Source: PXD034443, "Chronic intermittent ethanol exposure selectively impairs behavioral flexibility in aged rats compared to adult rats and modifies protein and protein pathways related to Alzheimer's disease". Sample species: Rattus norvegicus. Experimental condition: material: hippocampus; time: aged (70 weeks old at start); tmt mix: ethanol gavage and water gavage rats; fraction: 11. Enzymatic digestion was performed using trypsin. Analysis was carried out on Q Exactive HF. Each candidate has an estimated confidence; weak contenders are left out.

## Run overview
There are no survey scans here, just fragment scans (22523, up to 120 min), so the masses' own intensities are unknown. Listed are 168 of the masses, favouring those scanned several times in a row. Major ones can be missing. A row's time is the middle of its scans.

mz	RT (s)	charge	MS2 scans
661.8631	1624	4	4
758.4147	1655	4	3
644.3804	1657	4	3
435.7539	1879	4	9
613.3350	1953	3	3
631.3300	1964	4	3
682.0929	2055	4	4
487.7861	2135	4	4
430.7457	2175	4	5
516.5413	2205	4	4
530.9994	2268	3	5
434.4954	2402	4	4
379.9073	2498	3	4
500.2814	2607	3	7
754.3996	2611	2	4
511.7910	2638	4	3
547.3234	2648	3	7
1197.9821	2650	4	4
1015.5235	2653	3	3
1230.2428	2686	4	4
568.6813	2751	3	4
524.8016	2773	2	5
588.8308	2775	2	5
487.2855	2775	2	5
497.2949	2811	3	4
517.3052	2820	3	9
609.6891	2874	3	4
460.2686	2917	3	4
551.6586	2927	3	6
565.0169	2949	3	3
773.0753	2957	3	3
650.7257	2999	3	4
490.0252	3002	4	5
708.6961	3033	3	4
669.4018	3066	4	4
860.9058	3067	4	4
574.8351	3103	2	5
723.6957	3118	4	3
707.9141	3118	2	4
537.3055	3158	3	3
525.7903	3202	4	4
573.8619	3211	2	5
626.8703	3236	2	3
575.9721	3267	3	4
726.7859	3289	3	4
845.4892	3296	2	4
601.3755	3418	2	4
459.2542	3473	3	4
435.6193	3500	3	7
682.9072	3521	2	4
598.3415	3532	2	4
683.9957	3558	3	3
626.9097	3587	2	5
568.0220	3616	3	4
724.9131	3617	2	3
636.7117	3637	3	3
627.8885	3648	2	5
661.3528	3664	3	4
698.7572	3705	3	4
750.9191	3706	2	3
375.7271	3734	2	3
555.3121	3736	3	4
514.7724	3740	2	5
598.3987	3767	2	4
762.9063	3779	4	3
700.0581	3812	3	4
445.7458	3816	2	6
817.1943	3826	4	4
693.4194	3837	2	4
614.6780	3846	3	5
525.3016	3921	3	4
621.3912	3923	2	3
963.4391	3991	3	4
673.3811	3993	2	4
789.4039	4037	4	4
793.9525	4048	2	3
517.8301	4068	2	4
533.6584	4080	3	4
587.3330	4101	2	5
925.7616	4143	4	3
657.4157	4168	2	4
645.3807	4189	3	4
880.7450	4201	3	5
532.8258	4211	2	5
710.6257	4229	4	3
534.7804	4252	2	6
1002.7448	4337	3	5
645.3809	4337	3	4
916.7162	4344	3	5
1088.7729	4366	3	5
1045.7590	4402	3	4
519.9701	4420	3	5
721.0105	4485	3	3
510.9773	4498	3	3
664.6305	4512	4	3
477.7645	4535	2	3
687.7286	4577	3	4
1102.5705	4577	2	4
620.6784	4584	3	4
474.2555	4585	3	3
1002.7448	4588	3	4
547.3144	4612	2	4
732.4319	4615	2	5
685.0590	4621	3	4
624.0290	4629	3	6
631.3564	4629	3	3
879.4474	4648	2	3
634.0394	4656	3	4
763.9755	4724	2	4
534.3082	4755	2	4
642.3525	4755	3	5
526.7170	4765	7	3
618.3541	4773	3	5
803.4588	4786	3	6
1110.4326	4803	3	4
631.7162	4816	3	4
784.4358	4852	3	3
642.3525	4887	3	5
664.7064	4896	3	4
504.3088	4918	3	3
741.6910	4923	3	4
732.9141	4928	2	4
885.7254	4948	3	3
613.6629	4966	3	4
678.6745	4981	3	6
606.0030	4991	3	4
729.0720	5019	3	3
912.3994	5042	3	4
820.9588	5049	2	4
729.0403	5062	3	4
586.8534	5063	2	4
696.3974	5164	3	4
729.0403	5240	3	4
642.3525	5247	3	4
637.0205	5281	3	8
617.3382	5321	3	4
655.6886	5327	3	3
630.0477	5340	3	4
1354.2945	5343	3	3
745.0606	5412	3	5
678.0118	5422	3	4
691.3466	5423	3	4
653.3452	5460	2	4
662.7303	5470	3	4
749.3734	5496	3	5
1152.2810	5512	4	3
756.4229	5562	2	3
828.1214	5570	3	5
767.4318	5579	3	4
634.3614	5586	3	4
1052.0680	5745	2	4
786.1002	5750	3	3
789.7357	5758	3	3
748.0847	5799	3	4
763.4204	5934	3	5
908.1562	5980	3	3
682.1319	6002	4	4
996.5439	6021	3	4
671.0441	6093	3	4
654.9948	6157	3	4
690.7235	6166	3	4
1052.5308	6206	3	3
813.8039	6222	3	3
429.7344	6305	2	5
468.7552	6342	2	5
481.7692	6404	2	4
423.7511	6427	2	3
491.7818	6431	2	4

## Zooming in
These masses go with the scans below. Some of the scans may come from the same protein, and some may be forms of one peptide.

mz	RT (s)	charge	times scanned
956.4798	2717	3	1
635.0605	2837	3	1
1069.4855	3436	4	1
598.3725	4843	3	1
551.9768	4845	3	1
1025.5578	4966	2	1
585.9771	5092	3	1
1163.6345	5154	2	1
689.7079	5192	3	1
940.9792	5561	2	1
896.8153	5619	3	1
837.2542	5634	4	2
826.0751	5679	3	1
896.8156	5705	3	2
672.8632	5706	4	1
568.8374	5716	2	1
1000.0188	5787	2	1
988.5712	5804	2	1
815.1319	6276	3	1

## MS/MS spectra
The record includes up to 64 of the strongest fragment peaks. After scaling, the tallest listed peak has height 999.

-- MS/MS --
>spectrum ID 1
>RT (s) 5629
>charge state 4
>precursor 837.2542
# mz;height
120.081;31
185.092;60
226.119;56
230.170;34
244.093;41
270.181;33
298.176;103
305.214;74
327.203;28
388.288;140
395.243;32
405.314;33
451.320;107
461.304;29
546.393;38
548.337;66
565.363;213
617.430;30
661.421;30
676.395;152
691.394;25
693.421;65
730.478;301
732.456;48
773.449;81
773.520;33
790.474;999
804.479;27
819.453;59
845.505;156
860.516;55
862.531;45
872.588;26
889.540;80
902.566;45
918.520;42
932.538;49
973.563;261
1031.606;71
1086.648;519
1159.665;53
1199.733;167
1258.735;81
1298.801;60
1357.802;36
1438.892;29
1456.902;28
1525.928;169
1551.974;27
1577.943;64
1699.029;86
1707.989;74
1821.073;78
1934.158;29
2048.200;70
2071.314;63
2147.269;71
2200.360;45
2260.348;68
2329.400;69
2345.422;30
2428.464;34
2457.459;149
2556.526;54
Likeliest peptide: [+42.0106]-AALK[+304.2071]DQLIVNLLK[+304.2071]EEQVPQNK[+304.2071] (99%)
From: L-lactate dehydrogenase A chain (Ldha, P04642)
Ion assignments: 451.320 is y1; 565.363 is y2; 693.421 is y3; 790.474 is y4; 889.540 is y5; 1707.989 is y9; 1821.073 is y10; 1934.158 is y11; 2048.200 is y12; 2147.269 is y13; 2260.348 is y14; 185.092 is b2; 298.176 is b3; 730.478 is b4; 845.505 is b5; 973.563 is b6; 1086.648 is b7; 1199.733 is b8; 1298.801 is b9; 1525.928 is b11; 2071.314 is b13; 2200.360 is b14; 2329.400 is b15; 2457.459 is b16; 2556.526 is b17; 548.337 is y2-NH3; 676.395 is y3-NH3; 773.449 is y4-NH3; 270.181 is a3; 226.119 is int(PQ); 244.093 is int(DQ); 327.203 is int(IVN); 546.393 is int(LK[+304.2071]); 617.430 is int(ALK[+304.2071]); 661.421 is int(LK[+304.2071]D); 691.394 is int(K[+304.2071]EE); 732.456 is int(ALK[+304.2071]D); 773.520 is int(NLLK[+304.2071]); 804.479 is int(LK[+304.2071]EE); 819.453 is int(K[+304.2071]EEQ); 305.214 is whole tag

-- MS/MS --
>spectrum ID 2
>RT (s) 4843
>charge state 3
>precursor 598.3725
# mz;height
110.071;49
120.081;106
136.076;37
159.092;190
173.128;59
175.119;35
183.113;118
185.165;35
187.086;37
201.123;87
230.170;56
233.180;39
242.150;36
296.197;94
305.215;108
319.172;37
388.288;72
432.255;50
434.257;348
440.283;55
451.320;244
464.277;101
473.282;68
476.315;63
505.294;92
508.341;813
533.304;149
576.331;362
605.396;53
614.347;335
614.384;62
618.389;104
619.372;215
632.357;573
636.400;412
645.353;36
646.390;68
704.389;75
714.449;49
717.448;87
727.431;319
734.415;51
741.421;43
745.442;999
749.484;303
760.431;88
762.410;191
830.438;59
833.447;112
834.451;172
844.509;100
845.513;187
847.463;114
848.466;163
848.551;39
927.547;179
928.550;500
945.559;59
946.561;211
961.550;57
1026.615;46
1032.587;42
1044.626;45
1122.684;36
Likeliest peptide: [+304.2071]-EPTLVTVLQGK[+304.2071] (99%)
From: HECT and RLD domain containing E3 ubiquitin protein ligase family member 1 (Herc1, A0A0G2JTT6)
Ion assignments: 451.320 is y1; 508.341 is y2; 636.400 is y3; 749.484 is y4; 848.551 is y5; 434.257 is b1; 632.357 is b3; 745.442 is b4; 844.509 is b5; 945.559 is b6; 1044.626 is b7; 618.389 is y3-H2O; 619.372 is y3-NH3; 614.347 is b3-H2O; 727.431 is b4-H2O; 927.547 is b6-H2O; 1026.615 is b7-H2O; 717.448 is a4; 173.128 is int(VT-CO); 183.113 is int(VT-H2O); 201.123 is int(VT); 242.150 is int(LQ); 305.215 is whole tag

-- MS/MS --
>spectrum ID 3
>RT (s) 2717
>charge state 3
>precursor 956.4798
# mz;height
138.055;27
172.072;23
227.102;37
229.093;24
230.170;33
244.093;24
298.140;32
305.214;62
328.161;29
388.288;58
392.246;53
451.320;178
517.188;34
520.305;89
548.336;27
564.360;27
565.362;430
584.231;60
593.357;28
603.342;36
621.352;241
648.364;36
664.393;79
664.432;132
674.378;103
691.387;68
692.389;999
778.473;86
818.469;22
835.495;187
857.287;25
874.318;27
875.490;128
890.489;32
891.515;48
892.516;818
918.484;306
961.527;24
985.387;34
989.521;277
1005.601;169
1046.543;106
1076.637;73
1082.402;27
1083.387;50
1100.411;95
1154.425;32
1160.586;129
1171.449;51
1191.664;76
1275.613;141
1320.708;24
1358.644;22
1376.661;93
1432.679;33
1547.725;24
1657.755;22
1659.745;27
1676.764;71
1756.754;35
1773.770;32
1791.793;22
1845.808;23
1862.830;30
Likeliest peptide: [+304.2071]-SQTAPEAGNDTGNEDAIGGNVNK[+304.2071] (99%)
From: RCG50473 (rCG_50473, A6JZ05)
Ion assignments: 451.320 is y1; 565.362 is y2; 664.432 is y3; 778.473 is y4; 835.495 is y5; 892.516 is y6; 1005.601 is y7; 1076.637 is y8; 1191.664 is y9; 1320.708 is y10; 392.246 is b1; 520.305 is b2; 621.352 is b3; 692.389 is b4; 918.484 is b6; 989.521 is b7; 1046.543 is b8; 1160.586 is b9; 1275.613 is b10; 1376.661 is b11; 1547.725 is b13; 1676.764 is b14; 1791.793 is b15; 1862.830 is b16; 548.336 is y2-NH3; 818.469 is y5-NH3; 875.490 is y6-NH3; 603.342 is b3-H2O; 674.378 is b4-H2O; 1358.644 is b11-H2O; 1659.745 is b14-NH3; 1773.770 is b15-H2O; 1845.808 is b16-NH3; 593.357 is a3; 664.393 is a4; 890.489 is a6; 961.527 is a7; 172.072 is int(GN); 227.102 is int(PE); 229.093 is int(GGN); 244.093 is int(NE); 298.140 is int(APE); 328.161 is int(NVN); 584.231 is int(PEAGND); 305.214 is whole tag

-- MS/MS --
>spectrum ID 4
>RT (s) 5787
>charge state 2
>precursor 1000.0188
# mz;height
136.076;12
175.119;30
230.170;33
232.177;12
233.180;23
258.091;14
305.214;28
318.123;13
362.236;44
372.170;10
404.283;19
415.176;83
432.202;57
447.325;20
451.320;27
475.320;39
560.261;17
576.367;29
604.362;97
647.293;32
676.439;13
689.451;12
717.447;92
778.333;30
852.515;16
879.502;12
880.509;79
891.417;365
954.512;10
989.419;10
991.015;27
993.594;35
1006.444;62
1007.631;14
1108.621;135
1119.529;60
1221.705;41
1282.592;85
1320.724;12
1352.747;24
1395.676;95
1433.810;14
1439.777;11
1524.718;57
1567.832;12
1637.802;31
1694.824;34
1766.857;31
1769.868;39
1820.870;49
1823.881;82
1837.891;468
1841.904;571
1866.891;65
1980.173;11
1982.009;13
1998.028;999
Likeliest peptide: [+304.2071]-GLELYLDLMSQPC[+57.0215]R (99%)
From: glutathione transferase (Gstt3, A0A8I6GKZ0)
Ion assignments: 175.119 is y1; 432.202 is y3; 560.261 is y4; 647.293 is y5; 778.333 is y6; 891.417 is y7; 1006.444 is y8; 1119.529 is y9; 1282.592 is y10; 1395.676 is y11; 1524.718 is y12; 1637.802 is y13; 362.236 is b1; 475.320 is b2; 604.362 is b3; 717.447 is b4; 880.509 is b5; 993.594 is b6; 1108.621 is b7; 1221.705 is b8; 1352.747 is b9; 1439.777 is b10; 1567.832 is b11; 318.123 is y2-NH3; 415.176 is y3-NH3; 989.419 is y8-NH3; 447.325 is a2; 576.367 is a3; 689.451 is a4; 852.515 is a5; 991.015 is prec-H2O++; 136.076 is imm. Y; 305.214 is whole tag

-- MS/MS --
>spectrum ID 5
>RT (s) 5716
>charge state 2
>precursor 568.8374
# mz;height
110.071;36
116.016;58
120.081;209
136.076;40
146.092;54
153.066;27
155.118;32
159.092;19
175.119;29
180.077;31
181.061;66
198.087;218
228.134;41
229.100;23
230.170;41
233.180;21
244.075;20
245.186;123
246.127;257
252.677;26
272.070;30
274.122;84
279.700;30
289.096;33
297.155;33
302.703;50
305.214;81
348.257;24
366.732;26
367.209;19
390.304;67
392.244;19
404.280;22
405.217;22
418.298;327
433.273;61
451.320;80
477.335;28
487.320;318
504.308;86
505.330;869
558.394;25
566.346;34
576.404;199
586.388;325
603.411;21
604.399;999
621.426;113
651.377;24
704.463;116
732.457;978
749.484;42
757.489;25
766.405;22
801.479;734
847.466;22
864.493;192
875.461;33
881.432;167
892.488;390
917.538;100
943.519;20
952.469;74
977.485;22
Likeliest peptide: [+304.2071]-LSVQC[+57.0215]LL (95%)
From: glutathione transferase (Gstt3, A0A8I6GKZ0)
Ion assignments: 245.186 is y2; 405.217 is y3; 418.298 is b1; 505.330 is b2; 604.399 is b3; 732.457 is b4; 892.488 is b5; 487.320 is b2-H2O; 586.388 is b3-H2O; 875.461 is b5-NH3; 390.304 is a1; 477.335 is a2; 576.404 is a3; 704.463 is a4; 864.493 is a5; 228.134 is int(VQ); 246.127 is int(C[+57.0215]L-CO); 274.122 is int(C[+57.0215]L); 289.096 is int(QC[+57.0215]); 305.214 is whole tag

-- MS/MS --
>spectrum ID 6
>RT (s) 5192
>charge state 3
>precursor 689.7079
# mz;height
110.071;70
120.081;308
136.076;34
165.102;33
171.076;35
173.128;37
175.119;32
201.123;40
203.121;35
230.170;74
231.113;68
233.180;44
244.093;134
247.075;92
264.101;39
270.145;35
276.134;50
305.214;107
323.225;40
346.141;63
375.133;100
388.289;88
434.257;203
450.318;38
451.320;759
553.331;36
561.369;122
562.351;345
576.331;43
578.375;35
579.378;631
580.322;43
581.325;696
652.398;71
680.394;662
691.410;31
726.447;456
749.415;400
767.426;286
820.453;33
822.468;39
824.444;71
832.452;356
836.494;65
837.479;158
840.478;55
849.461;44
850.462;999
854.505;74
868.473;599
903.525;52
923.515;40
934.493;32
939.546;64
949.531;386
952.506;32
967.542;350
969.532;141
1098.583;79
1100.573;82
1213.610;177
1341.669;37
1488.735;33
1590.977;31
Likeliest peptide: [+304.2071]-EFVSTVMDQFQK[+304.2071] (99%)
From: Integrin subunit alpha D (Itgam, A0A0G2K4L8)
Ion assignments: 451.320 is y1; 579.378 is y2; 726.447 is y3; 854.505 is y4; 969.532 is y5; 1100.573 is y6; 434.257 is b1; 581.325 is b2; 680.394 is b3; 767.426 is b4; 868.473 is b5; 967.542 is b6; 1098.583 is b7; 1213.610 is b8; 1341.669 is b9; 1488.735 is b10; 561.369 is y2-H2O; 562.351 is y2-NH3; 836.494 is y4-H2O; 837.479 is y4-NH3; 952.506 is y5-NH3; 749.415 is b4-H2O; 850.462 is b5-H2O; 949.531 is b6-H2O; 553.331 is a2; 652.398 is a3; 840.478 is a5; 939.546 is a6; 173.128 is int(TV-CO); 201.123 is int(TV); 244.093 is int(DQ); 247.075 is int(MD); 276.134 is int(QF); 346.141 is int(VMD); 375.133 is int(MDQ); 120.081 is imm. F; 305.214 is whole tag

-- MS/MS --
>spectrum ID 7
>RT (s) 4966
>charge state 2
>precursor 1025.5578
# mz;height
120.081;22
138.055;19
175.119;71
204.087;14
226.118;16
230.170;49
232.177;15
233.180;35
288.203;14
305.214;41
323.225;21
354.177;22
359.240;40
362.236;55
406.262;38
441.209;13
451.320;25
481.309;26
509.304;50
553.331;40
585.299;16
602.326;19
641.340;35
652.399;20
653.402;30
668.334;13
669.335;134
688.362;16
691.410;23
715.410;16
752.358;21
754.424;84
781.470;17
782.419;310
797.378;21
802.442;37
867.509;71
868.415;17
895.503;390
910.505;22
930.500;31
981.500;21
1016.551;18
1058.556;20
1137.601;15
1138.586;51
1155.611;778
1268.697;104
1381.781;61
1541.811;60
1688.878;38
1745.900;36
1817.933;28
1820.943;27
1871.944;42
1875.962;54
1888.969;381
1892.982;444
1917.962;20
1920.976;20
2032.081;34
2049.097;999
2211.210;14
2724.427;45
Likeliest peptide: [+304.2071]-GFC[+57.0215]LIPQQSINEAIR (99%)
From: Glutamate receptor 1 (Gria1, P19490)
Ion assignments: 175.119 is y1; 288.203 is y2; 359.240 is y3; 602.326 is y5; 715.410 is y6; 802.442 is y7; 930.500 is y8; 1058.556 is y9; 1155.611 is y10; 1268.697 is y11; 1381.781 is y12; 1541.811 is y13; 1688.878 is y14; 362.236 is b1; 509.304 is b2; 669.335 is b3; 782.419 is b4; 895.503 is b5; 585.299 is y5-NH3; 1137.601 is y10-H2O; 1138.586 is y10-NH3; 1745.900 is b13-NH3; 481.309 is a2; 641.340 is a3; 754.424 is a4; 867.509 is a5; 1016.551 is prec-H2O++; 226.118 is int(PQ); 354.177 is int(PQQ); 441.209 is int(PQQS); 668.334 is int(PQQSIN); 120.081 is imm. F; 305.214 is whole tag

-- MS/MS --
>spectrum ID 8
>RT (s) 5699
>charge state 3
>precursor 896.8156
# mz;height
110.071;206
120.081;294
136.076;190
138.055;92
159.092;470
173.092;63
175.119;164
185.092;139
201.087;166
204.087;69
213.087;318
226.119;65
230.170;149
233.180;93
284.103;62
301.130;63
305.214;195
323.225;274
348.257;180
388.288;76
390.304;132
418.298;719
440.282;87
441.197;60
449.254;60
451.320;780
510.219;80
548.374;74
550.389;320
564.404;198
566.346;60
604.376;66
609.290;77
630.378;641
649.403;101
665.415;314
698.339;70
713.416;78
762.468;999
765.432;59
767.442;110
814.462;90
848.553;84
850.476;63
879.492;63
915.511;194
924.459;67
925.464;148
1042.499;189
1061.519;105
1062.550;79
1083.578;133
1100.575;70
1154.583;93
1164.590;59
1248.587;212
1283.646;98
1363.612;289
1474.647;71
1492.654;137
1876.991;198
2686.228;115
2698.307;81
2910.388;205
Likeliest peptide: [+304.2071]-LWYC[+57.0215]DLQQGSN[+0.9840]GINGILK[+304.2071] (75%)
From: Prolyl endopeptidase (Prep, O70196), if the peptide is right
Ion assignments: 451.320 is y1; 564.404 is y2; 848.553 is y5; 418.298 is b1; 604.376 is b2; 767.442 is b3; 1042.499 is b5; 1283.646 is b7; 390.304 is a1; 136.076 is imm. Y; 159.092 is imm. W; 305.214 is whole tag

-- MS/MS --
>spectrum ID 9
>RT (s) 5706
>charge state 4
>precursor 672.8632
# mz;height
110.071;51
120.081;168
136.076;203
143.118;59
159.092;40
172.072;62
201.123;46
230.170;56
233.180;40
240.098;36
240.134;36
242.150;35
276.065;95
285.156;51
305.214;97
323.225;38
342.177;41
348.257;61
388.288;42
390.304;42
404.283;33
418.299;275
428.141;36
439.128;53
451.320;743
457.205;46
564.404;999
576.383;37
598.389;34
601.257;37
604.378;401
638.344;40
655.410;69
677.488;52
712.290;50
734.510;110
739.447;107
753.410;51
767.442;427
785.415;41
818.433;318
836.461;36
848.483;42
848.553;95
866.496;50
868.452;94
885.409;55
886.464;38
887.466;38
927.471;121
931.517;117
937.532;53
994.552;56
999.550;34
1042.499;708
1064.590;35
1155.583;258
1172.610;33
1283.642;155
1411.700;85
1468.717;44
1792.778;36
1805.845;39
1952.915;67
Likeliest peptide: [+304.2071]-LWYC[+57.0215]DLQQGSN[+0.9840]GINGILK[+304.2071] (90%)
From: Prolyl endopeptidase (Prep, O70196)
Ion assignments: 451.320 is y1; 564.404 is y2; 677.488 is y3; 734.510 is y4; 848.553 is y5; 418.299 is b1; 604.378 is b2; 767.442 is b3; 927.471 is b4; 1042.499 is b5; 1155.583 is b6; 1283.642 is b7; 1411.700 is b8; 1468.717 is b9; 390.304 is a1; 576.383 is a2; 739.447 is a3; 172.072 is int(NG); 242.150 is int(LQ); 276.065 is int(C[+57.0215]D); 285.156 is int(GIN); 342.177 is int(GING); 439.128 is int(YC[+57.0215]D); 136.076 is imm. Y; 159.092 is imm. W; 305.214 is whole tag

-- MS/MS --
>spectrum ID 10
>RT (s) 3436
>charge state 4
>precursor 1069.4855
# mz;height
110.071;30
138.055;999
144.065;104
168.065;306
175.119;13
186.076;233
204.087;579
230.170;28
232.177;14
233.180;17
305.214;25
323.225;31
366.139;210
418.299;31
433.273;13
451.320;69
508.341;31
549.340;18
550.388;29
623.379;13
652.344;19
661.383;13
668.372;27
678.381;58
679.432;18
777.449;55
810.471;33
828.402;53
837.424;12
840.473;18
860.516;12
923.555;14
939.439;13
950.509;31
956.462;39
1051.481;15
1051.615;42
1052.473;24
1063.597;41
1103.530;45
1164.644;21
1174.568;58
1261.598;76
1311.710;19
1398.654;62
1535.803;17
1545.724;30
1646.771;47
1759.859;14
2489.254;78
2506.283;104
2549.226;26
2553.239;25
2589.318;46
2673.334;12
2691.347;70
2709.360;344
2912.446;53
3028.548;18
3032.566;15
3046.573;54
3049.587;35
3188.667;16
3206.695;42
Likeliest peptide: [+304.2071]-GNGTLITFHSAFQC[+57.0215]C[+57.0215]GK[+304.2071] with an N-glycan of about 1769 Da, composition not settled (90%)
From: Tetraspanin-2 (Tspan2, Q9JJW1)
Ion assignments: 451.320 is y1; 508.341 is y2; 668.372 is y3; 828.402 is y4; 956.462 is y5; 1103.530 is y6; 1174.568 is y7; 1261.598 is y8; 1398.654 is y9; 1545.724 is y10; 1646.771 is y11; 1759.859 is y12; 860.516 is b6; 939.439 is y5-NH3; 138.055 is HexNAc fragment oxonium; 144.065 is HexNAc fragment oxonium; 168.065 is HexNAc-2H2O oxonium; 186.076 is HexNAc-H2O oxonium; 204.087 is HexNAc oxonium; 366.139 is HexHexNAc oxonium; 2506.283 is Y0; 2709.360 is Y1; 2912.446 is Y2; 110.071 is imm. H; 305.214 is whole tag

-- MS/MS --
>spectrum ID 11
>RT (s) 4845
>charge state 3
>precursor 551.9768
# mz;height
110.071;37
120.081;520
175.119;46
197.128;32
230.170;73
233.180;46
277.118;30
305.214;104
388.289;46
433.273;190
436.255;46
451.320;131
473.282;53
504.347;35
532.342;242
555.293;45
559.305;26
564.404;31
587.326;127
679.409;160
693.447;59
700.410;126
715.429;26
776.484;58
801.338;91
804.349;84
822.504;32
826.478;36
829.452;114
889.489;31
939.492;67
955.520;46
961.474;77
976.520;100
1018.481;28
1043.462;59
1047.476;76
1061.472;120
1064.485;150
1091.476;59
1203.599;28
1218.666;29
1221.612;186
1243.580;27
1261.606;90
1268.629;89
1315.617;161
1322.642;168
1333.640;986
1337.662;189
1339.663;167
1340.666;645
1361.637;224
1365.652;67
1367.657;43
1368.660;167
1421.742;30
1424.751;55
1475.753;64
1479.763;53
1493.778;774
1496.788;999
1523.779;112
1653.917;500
Likeliest peptide: no peptide assigned

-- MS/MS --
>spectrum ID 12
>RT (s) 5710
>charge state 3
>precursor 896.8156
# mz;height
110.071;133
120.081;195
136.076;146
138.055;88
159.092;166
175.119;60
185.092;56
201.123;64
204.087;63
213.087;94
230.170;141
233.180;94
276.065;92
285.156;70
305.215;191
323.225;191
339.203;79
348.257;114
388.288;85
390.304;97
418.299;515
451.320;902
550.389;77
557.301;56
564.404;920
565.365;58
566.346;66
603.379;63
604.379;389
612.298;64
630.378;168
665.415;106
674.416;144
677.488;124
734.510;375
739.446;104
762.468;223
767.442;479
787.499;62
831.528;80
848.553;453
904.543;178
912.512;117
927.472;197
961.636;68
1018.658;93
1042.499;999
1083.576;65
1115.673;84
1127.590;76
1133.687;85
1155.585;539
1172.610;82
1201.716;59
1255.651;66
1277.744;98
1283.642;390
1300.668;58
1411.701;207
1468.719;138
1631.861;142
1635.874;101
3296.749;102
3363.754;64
The same neutral mass as scan 9, in a different charge state and at about the same time. Shared peaks include that scan's b7, b8, b9, y1, y2, y3, y4 and y5.
Likeliest peptide: [+304.2071]-LWYC[+57.0215]DLQQGSN[+0.9840]GINGILK[+304.2071] (98%)
From: Prolyl endopeptidase (Prep, O70196)
Ion assignments: 451.320 is y1; 564.404 is y2; 677.488 is y3; 734.510 is y4; 848.553 is y5; 961.636 is y6; 1018.658 is y7; 1133.687 is y8; 1277.744 is y10; 418.299 is b1; 604.379 is b2; 767.442 is b3; 927.472 is b4; 1042.499 is b5; 1155.585 is b6; 1283.642 is b7; 1411.701 is b8; 1468.719 is b9; 831.528 is y5-NH3; 390.304 is a1; 739.446 is a3; 1127.590 is a6; 1255.651 is a7; 276.065 is int(C[+57.0215]D); 285.156 is int(GIN); 136.076 is imm. Y; 159.092 is imm. W; 305.215 is whole tag

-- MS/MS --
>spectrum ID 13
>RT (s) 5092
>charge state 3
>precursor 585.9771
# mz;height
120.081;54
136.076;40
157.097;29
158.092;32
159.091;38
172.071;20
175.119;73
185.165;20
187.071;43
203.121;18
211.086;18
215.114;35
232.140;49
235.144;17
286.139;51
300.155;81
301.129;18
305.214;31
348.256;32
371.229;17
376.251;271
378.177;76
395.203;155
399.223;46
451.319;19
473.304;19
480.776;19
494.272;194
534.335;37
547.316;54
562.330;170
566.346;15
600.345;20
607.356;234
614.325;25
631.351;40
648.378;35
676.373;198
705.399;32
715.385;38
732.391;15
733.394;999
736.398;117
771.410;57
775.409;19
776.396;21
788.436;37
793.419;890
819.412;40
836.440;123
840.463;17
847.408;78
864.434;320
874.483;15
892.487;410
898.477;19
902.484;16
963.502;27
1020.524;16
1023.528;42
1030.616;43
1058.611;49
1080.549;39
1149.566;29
Likeliest peptide: [+304.2071]-AWNGMVGELVYGR (99%)
From: Glutamate receptor 1 (Gria1, P19490)
Ion assignments: 175.119 is y1; 232.140 is y2; 395.203 is y3; 494.272 is y4; 607.356 is y5; 736.398 is y6; 793.419 is y7; 892.487 is y8; 1023.528 is y9; 1080.549 is y10; 376.251 is b1; 562.330 is b2; 676.373 is b3; 733.394 is b4; 864.434 is b5; 963.502 is b6; 1020.524 is b7; 1149.566 is b8; 158.092 is y1-NH3; 215.114 is y2-NH3; 378.177 is y3-NH3; 775.409 is y7-H2O; 776.396 is y7-NH3; 874.483 is y8-H2O; 715.385 is b4-H2O; 847.408 is b5-NH3; 348.256 is a1; 534.335 is a2; 648.378 is a3; 705.399 is a4; 836.440 is a5; 157.097 is int(VG); 172.071 is int(NG); 187.071 is int(GE); 286.139 is int(VGE); 300.155 is int(GEL); 301.129 is int(WN); 399.223 is int(VGEL); 136.076 is imm. Y; 159.091 is imm. W; 305.214 is whole tag

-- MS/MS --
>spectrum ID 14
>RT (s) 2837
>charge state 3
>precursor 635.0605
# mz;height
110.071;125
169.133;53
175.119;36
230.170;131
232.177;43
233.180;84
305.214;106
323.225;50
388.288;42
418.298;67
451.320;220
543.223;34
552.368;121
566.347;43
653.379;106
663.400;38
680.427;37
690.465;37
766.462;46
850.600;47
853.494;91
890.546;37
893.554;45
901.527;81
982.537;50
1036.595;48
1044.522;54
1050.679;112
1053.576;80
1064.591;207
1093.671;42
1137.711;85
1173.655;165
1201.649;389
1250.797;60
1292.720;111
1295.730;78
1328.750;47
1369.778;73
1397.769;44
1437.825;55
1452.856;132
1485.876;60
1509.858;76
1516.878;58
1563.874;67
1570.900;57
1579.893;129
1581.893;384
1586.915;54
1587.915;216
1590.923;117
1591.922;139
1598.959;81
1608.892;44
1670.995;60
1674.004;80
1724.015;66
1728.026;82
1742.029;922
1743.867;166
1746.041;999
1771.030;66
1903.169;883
Likeliest peptide: [+304.2071]-LK[+304.2071]AESLSDK[+304.2071] (90%)
From: Citron rho-interacting kinase (Cit, E9PSL7)
Ion assignments: 451.320 is y1; 566.347 is y2; 653.379 is y3; 766.462 is y4; 853.494 is y5; 982.537 is y6; 1053.576 is y7; 1485.876 is y8; 418.298 is b1; 850.600 is b2; 1050.679 is b4; 1137.711 is b5; 1250.797 is b6; 1452.856 is b8; 1903.169 is prec; 305.214 is whole tag

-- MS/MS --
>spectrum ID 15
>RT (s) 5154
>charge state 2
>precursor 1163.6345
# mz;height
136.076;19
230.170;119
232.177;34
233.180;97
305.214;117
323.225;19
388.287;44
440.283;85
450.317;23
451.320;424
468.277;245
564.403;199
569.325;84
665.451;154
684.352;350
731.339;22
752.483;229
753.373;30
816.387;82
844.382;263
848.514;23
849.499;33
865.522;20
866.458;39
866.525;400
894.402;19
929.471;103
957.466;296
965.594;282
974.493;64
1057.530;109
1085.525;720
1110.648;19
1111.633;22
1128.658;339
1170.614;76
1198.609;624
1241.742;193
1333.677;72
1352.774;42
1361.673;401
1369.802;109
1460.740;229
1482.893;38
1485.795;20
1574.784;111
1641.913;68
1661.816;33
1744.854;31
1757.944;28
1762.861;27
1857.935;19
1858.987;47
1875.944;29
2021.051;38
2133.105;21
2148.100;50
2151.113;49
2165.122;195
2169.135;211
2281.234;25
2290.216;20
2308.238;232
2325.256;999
Likeliest peptide: [+304.2071]-YTDC[+57.0215]LQLYVNSTLK[+304.2071] (99%)
From: Reticulon-1 (Rtn1, Q64548)
Ion assignments: 451.320 is y1; 564.403 is y2; 665.451 is y3; 752.483 is y4; 866.525 is y5; 965.594 is y6; 1128.658 is y7; 1241.742 is y8; 1369.802 is y9; 1482.893 is y10; 1757.944 is y12; 1858.987 is y13; 468.277 is b1; 569.325 is b2; 684.352 is b3; 844.382 is b4; 957.466 is b5; 1085.525 is b6; 1198.609 is b7; 1361.673 is b8; 1460.740 is b9; 1574.784 is b10; 1661.816 is b11; 1762.861 is b12; 1875.944 is b13; 848.514 is y5-H2O; 849.499 is y5-NH3; 1110.648 is y7-H2O; 1111.633 is y7-NH3; 1352.774 is y9-NH3; 1744.854 is b12-H2O; 1857.935 is b13-H2O; 440.283 is a1; 816.387 is a4; 929.471 is a5; 1057.530 is a6; 1170.614 is a7; 1333.677 is a8; 136.076 is imm. Y; 305.214 is whole tag

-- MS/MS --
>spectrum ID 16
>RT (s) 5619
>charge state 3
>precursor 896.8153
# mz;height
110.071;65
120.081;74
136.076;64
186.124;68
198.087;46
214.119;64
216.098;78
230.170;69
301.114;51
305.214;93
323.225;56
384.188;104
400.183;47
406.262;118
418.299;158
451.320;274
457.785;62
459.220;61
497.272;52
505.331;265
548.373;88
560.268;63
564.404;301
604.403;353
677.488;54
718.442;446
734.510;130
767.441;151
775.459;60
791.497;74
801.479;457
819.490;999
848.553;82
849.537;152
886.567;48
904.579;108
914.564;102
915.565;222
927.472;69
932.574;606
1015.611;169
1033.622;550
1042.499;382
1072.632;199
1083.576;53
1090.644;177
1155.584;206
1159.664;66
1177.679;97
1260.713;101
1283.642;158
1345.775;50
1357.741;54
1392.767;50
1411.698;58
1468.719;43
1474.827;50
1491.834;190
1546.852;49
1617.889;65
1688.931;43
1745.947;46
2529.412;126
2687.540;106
Same neutral mass as scan 9, in a different charge state. A modification may sit on another residue here, which would move the fragments between the two sites. The peaks in common include scan 9's b6, b7, b8, b9, y1, y2, y3 and y4.
Likeliest peptide: [+304.2071]-LWYC[+57.0215]DLQQGSNGIN[+0.9840]GILK[+304.2071] (80%); [+304.2071]-LWYC[+57.0215]DLQQGSN[+0.9840]GINGILK[+304.2071] (20%)
From: Prolyl endopeptidase (Prep, O70196)
Ion assignments under the best match: 451.320 is y1; 564.404 is y2; 677.488 is y3; 734.510 is y4; 849.537 is y5; 418.299 is b1; 767.441 is b3; 927.472 is b4; 1042.499 is b5; 1155.584 is b6; 1283.642 is b7; 1411.698 is b8; 1468.719 is b9; 1260.713 is y10-NH3; 400.183 is int(NGIN[+0.9840]); 136.076 is imm. Y; 305.214 is whole tag

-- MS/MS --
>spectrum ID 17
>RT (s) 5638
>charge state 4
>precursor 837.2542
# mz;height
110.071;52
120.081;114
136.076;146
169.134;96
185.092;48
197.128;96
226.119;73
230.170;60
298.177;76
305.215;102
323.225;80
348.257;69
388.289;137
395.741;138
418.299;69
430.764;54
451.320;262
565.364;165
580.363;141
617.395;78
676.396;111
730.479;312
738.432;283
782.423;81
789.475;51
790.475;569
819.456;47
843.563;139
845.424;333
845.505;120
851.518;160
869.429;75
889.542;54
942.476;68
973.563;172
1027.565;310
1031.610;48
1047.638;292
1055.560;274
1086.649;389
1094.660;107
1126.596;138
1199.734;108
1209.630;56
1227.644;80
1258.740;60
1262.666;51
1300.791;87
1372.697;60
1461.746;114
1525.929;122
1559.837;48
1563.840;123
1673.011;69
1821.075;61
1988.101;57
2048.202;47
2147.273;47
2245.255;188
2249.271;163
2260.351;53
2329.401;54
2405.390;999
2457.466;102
Same precursor as scan 1 and at about the same time. The peaks in common include scan 1's y1, y2, y4, y5, y10, y12, y13 and y14.
Likeliest peptide: [+42.0106]-AALK[+304.2071]DQLIVNLLK[+304.2071]EEQVPQNK[+304.2071] (99%)
From: L-lactate dehydrogenase A chain (Ldha, P04642)
Ion assignments: 451.320 is y1; 565.364 is y2; 790.475 is y4; 395.741 is y4++; 889.542 is y5; 1821.075 is y10; 2048.202 is y12; 2147.273 is y13; 2260.351 is y14; 185.092 is b2; 298.177 is b3; 730.479 is b4; 845.505 is b5; 973.563 is b6; 1086.649 is b7; 1199.734 is b8; 1525.929 is b11; 2329.401 is b15; 2457.466 is b16; 676.396 is y3-NH3; 789.475 is int(LK[+304.2071]DQ); 819.456 is int(K[+304.2071]EEQ); 305.215 is whole tag

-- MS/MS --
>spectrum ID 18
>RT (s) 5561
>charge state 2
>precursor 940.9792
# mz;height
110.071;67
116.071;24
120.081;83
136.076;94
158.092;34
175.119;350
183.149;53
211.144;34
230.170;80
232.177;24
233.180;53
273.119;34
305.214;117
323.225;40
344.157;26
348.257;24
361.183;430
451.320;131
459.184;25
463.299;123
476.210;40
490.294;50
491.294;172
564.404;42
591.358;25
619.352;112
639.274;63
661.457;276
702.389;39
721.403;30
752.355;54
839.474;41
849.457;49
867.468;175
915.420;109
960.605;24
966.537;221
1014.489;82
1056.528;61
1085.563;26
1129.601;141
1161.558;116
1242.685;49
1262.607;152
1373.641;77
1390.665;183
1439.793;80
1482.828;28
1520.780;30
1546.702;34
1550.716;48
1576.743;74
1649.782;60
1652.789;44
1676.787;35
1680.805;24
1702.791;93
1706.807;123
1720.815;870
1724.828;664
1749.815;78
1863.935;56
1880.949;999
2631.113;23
Likeliest peptide: [+304.2071]-WQTFVYIYDADR (99%)
From: Glutamate receptor 1 (Gria1, P19490)
Ion assignments: 175.119 is y1; 361.183 is y3; 476.210 is y4; 639.274 is y5; 752.355 is y6; 915.420 is y7; 1014.489 is y8; 1161.558 is y9; 1262.607 is y10; 1390.665 is y11; 491.294 is b1; 619.352 is b2; 867.468 is b4; 966.537 is b5; 1129.601 is b6; 1242.685 is b7; 1520.780 is b9; 158.092 is y1-NH3; 273.119 is y2-NH3; 344.157 is y3-NH3; 459.184 is y4-NH3; 1373.641 is y11-NH3; 702.389 is b3-H2O; 849.457 is b4-H2O; 463.299 is a1; 591.358 is a2; 839.474 is a4; 1880.949 is prec; 120.081 is imm. F; 136.076 is imm. Y; 305.214 is whole tag

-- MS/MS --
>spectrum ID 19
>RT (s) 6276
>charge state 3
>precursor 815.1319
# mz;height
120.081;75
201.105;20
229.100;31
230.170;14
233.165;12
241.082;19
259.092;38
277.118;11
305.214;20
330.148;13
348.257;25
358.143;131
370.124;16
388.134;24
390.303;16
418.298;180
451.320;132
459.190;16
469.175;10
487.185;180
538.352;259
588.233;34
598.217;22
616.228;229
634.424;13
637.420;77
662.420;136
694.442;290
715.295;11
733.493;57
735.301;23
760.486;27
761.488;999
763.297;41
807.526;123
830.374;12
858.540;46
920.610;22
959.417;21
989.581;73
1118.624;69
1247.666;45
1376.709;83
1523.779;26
Likeliest peptide: [+304.2071]-LPFVPMEEEFILGVSK[+304.2071] (99%)
From: Integrin beta-1-binding protein 1 (Itgb1bp1, A0A8I6GLU4)
Ion assignments: 451.320 is y1; 538.352 is y2; 637.420 is y3; 694.442 is y4; 807.526 is y5; 920.610 is y6; 418.298 is b1; 662.420 is b3; 761.488 is b4; 858.540 is b5; 989.581 is b6; 1118.624 is b7; 1247.666 is b8; 1376.709 is b9; 1523.779 is b10; 390.303 is a1; 634.424 is a3; 733.493 is a4; 201.105 is int(PM-CO); 229.100 is int(PM); 241.082 is int(EE-H2O); 259.092 is int(EE); 277.118 is int(EF); 358.143 is int(PME); 370.124 is int(EEE-H2O); 388.134 is int(EEE); 487.185 is int(PMEE); 616.228 is int(PMEEE); 763.297 is int(PMEEEF); 120.081 is imm. F; 305.214 is whole tag

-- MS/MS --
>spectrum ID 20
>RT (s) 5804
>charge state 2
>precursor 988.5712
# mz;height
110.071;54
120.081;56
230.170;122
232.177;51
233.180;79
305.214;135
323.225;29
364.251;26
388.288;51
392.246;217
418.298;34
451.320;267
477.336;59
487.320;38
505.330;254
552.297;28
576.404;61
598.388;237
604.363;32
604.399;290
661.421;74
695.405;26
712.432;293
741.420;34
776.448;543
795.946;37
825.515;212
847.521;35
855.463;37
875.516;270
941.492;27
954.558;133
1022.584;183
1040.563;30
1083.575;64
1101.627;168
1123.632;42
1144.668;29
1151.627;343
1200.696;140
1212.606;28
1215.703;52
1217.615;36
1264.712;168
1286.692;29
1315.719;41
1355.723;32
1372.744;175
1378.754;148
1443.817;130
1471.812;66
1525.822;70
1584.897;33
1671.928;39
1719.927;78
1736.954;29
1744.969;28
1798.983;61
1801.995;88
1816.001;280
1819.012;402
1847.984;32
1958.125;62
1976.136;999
Likeliest peptide: [+304.2071]-SLVGDVFELNFK[+304.2071] (99%)
From: Dolichyl-diphosphooligosaccharide--protein glycosyltransferase subunit 2 (Rpn2, P25235)
Ion assignments: 451.320 is y1; 598.388 is y2; 712.432 is y3; 825.515 is y4; 954.558 is y5; 1101.627 is y6; 1200.696 is y7; 1315.719 is y8; 1372.744 is y9; 1471.812 is y10; 1584.897 is y11; 392.246 is b1; 505.330 is b2; 604.399 is b3; 661.421 is b4; 776.448 is b5; 875.516 is b6; 1022.584 is b7; 1151.627 is b8; 1264.712 is b9; 1378.754 is b10; 1525.822 is b11; 695.405 is y3-NH3; 1355.723 is y9-NH3; 487.320 is b2-H2O; 364.251 is a1; 477.336 is a2; 576.404 is a3; 847.521 is a6; 1123.632 is a8; 1976.136 is prec; 120.081 is imm. F; 305.214 is whole tag

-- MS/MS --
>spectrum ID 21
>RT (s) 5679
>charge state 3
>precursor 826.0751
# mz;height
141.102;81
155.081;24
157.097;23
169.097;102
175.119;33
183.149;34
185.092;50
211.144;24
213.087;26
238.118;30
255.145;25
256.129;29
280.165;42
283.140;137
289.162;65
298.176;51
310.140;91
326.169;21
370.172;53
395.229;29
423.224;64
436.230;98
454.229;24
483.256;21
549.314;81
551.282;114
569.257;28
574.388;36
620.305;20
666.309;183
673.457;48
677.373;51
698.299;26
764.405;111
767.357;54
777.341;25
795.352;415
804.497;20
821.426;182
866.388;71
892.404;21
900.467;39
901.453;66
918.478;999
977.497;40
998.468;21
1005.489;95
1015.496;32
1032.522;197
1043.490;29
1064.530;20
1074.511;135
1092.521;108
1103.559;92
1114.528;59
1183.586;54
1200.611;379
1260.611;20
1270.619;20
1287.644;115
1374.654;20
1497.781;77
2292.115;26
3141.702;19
Likeliest peptide: [+42.0106]-AAPPDLQDEPLSPANPGSQLFGGR (99%)
From: Reticulon-1 (Rtn1, Q64548)
Ion assignments: 175.119 is y1; 289.162 is y3; 436.230 is y4; 549.314 is y5; 677.373 is y6; 764.405 is y7; 821.426 is y8; 918.478 is y9; 1032.522 is y10; 1103.559 is y11; 1200.611 is y12; 1287.644 is y13; 1497.781 is y15; 2292.115 is y22; 185.092 is b2; 900.467 is y9-H2O; 901.453 is y9-NH3; 1015.496 is y10-NH3; 1183.586 is y12-NH3; 1270.619 is y13-NH3; 157.097 is a2; 141.102 is int(AP-CO); 155.081 is int(PG); 169.097 is int(AP); 183.149 is int(PL-CO); 211.144 is int(PL); 213.087 is int(PD); 238.118 is int(SPA-H2O); 256.129 is int(SPA); 280.165 is int(PLS-H2O); 283.140 is int(PAN); 298.176 is int(PLS); 310.140 is int(PPD); 326.169 is int(PDL); 370.172 is int(SPAN); 395.229 is int(PLSP); 423.224 is int(PPDL); 454.229 is int(PDLQ); 483.256 is int(PGSQL); 551.282 is int(PPDLQ); 569.257 is int(PDLQD); 666.309 is int(PPDLQD); 698.299 is int(PDLQDE)

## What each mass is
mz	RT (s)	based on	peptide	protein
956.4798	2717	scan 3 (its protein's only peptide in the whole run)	[+304.2071]-SQTAPEAGNDTGNEDAIGGNVNK[+304.2071]	RCG50473 (A6JZ05) (rests on one peptide)
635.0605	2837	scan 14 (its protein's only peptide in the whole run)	[+304.2071]-LK[+304.2071]AESLSDK[+304.2071]	Cit (rests on one peptide)
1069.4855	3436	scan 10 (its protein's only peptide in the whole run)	[+304.2071]-GNGTLITFHSAFQC[+57.0215]C[+57.0215]GK[+304.2071] with an N-glycan of about 1769 Da, composition not settled	Tspan2 (rests on one peptide)
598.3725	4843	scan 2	[+304.2071]-EPTLVTVLQGK[+304.2071]	Herc1
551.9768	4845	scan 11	unassigned	-
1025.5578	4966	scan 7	[+304.2071]-GFC[+57.0215]LIPQQSINEAIR	Gria1
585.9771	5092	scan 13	[+304.2071]-AWNGMVGELVYGR	Gria1
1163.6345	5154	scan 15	[+304.2071]-YTDC[+57.0215]LQLYVNSTLK[+304.2071]	Rtn1
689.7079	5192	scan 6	[+304.2071]-EFVSTVMDQFQK[+304.2071]	Itgam
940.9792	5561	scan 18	[+304.2071]-WQTFVYIYDADR	Gria1
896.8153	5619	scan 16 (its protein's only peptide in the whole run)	[+304.2071]-LWYC[+57.0215]DLQQGSNGIN[+0.9840]GILK[+304.2071] (site uncertain)	Prep (rests on one peptide)
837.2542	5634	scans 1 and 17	[+42.0106]-AALK[+304.2071]DQLIVNLLK[+304.2071]EEQVPQNK[+304.2071]	Ldha
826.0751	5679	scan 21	[+42.0106]-AAPPDLQDEPLSPANPGSQLFGGR	Rtn1
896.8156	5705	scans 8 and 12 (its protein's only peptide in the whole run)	[+304.2071]-LWYC[+57.0215]DLQQGSN[+0.9840]GINGILK[+304.2071]	Prep (rests on one peptide)
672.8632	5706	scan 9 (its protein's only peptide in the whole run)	[+304.2071]-LWYC[+57.0215]DLQQGSN[+0.9840]GINGILK[+304.2071]	Prep (rests on one peptide)
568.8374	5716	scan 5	[+304.2071]-LSVQC[+57.0215]LL	Gstt3
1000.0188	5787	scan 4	[+304.2071]-GLELYLDLMSQPC[+57.0215]R	Gstt3
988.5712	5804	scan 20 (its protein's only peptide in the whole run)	[+304.2071]-SLVGDVFELNFK[+304.2071]	Rpn2 (rests on one peptide)
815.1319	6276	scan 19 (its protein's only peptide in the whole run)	[+304.2071]-LPFVPMEEEFILGVSK[+304.2071]	Itgb1bp1 (rests on one peptide)

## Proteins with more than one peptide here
- Scans 4 and 5: 2 peptides of glutathione transferase (Gstt3, A0A8I6GKZ0). These scans cover residues 59-72 and 291-297 of its 298 residues.
- Scans 7, 13 and 18: 3 peptides of Glutamate receptor 1 (Gria1, P19490). These scans cover residues 142-153, 473-485 and 841-855 of its 907 residues.
- Scans 15 and 21: 2 peptides of Reticulon-1 (Rtn1, Q64548). These scans cover residues 2-25 and 676-689 of its 777 residues.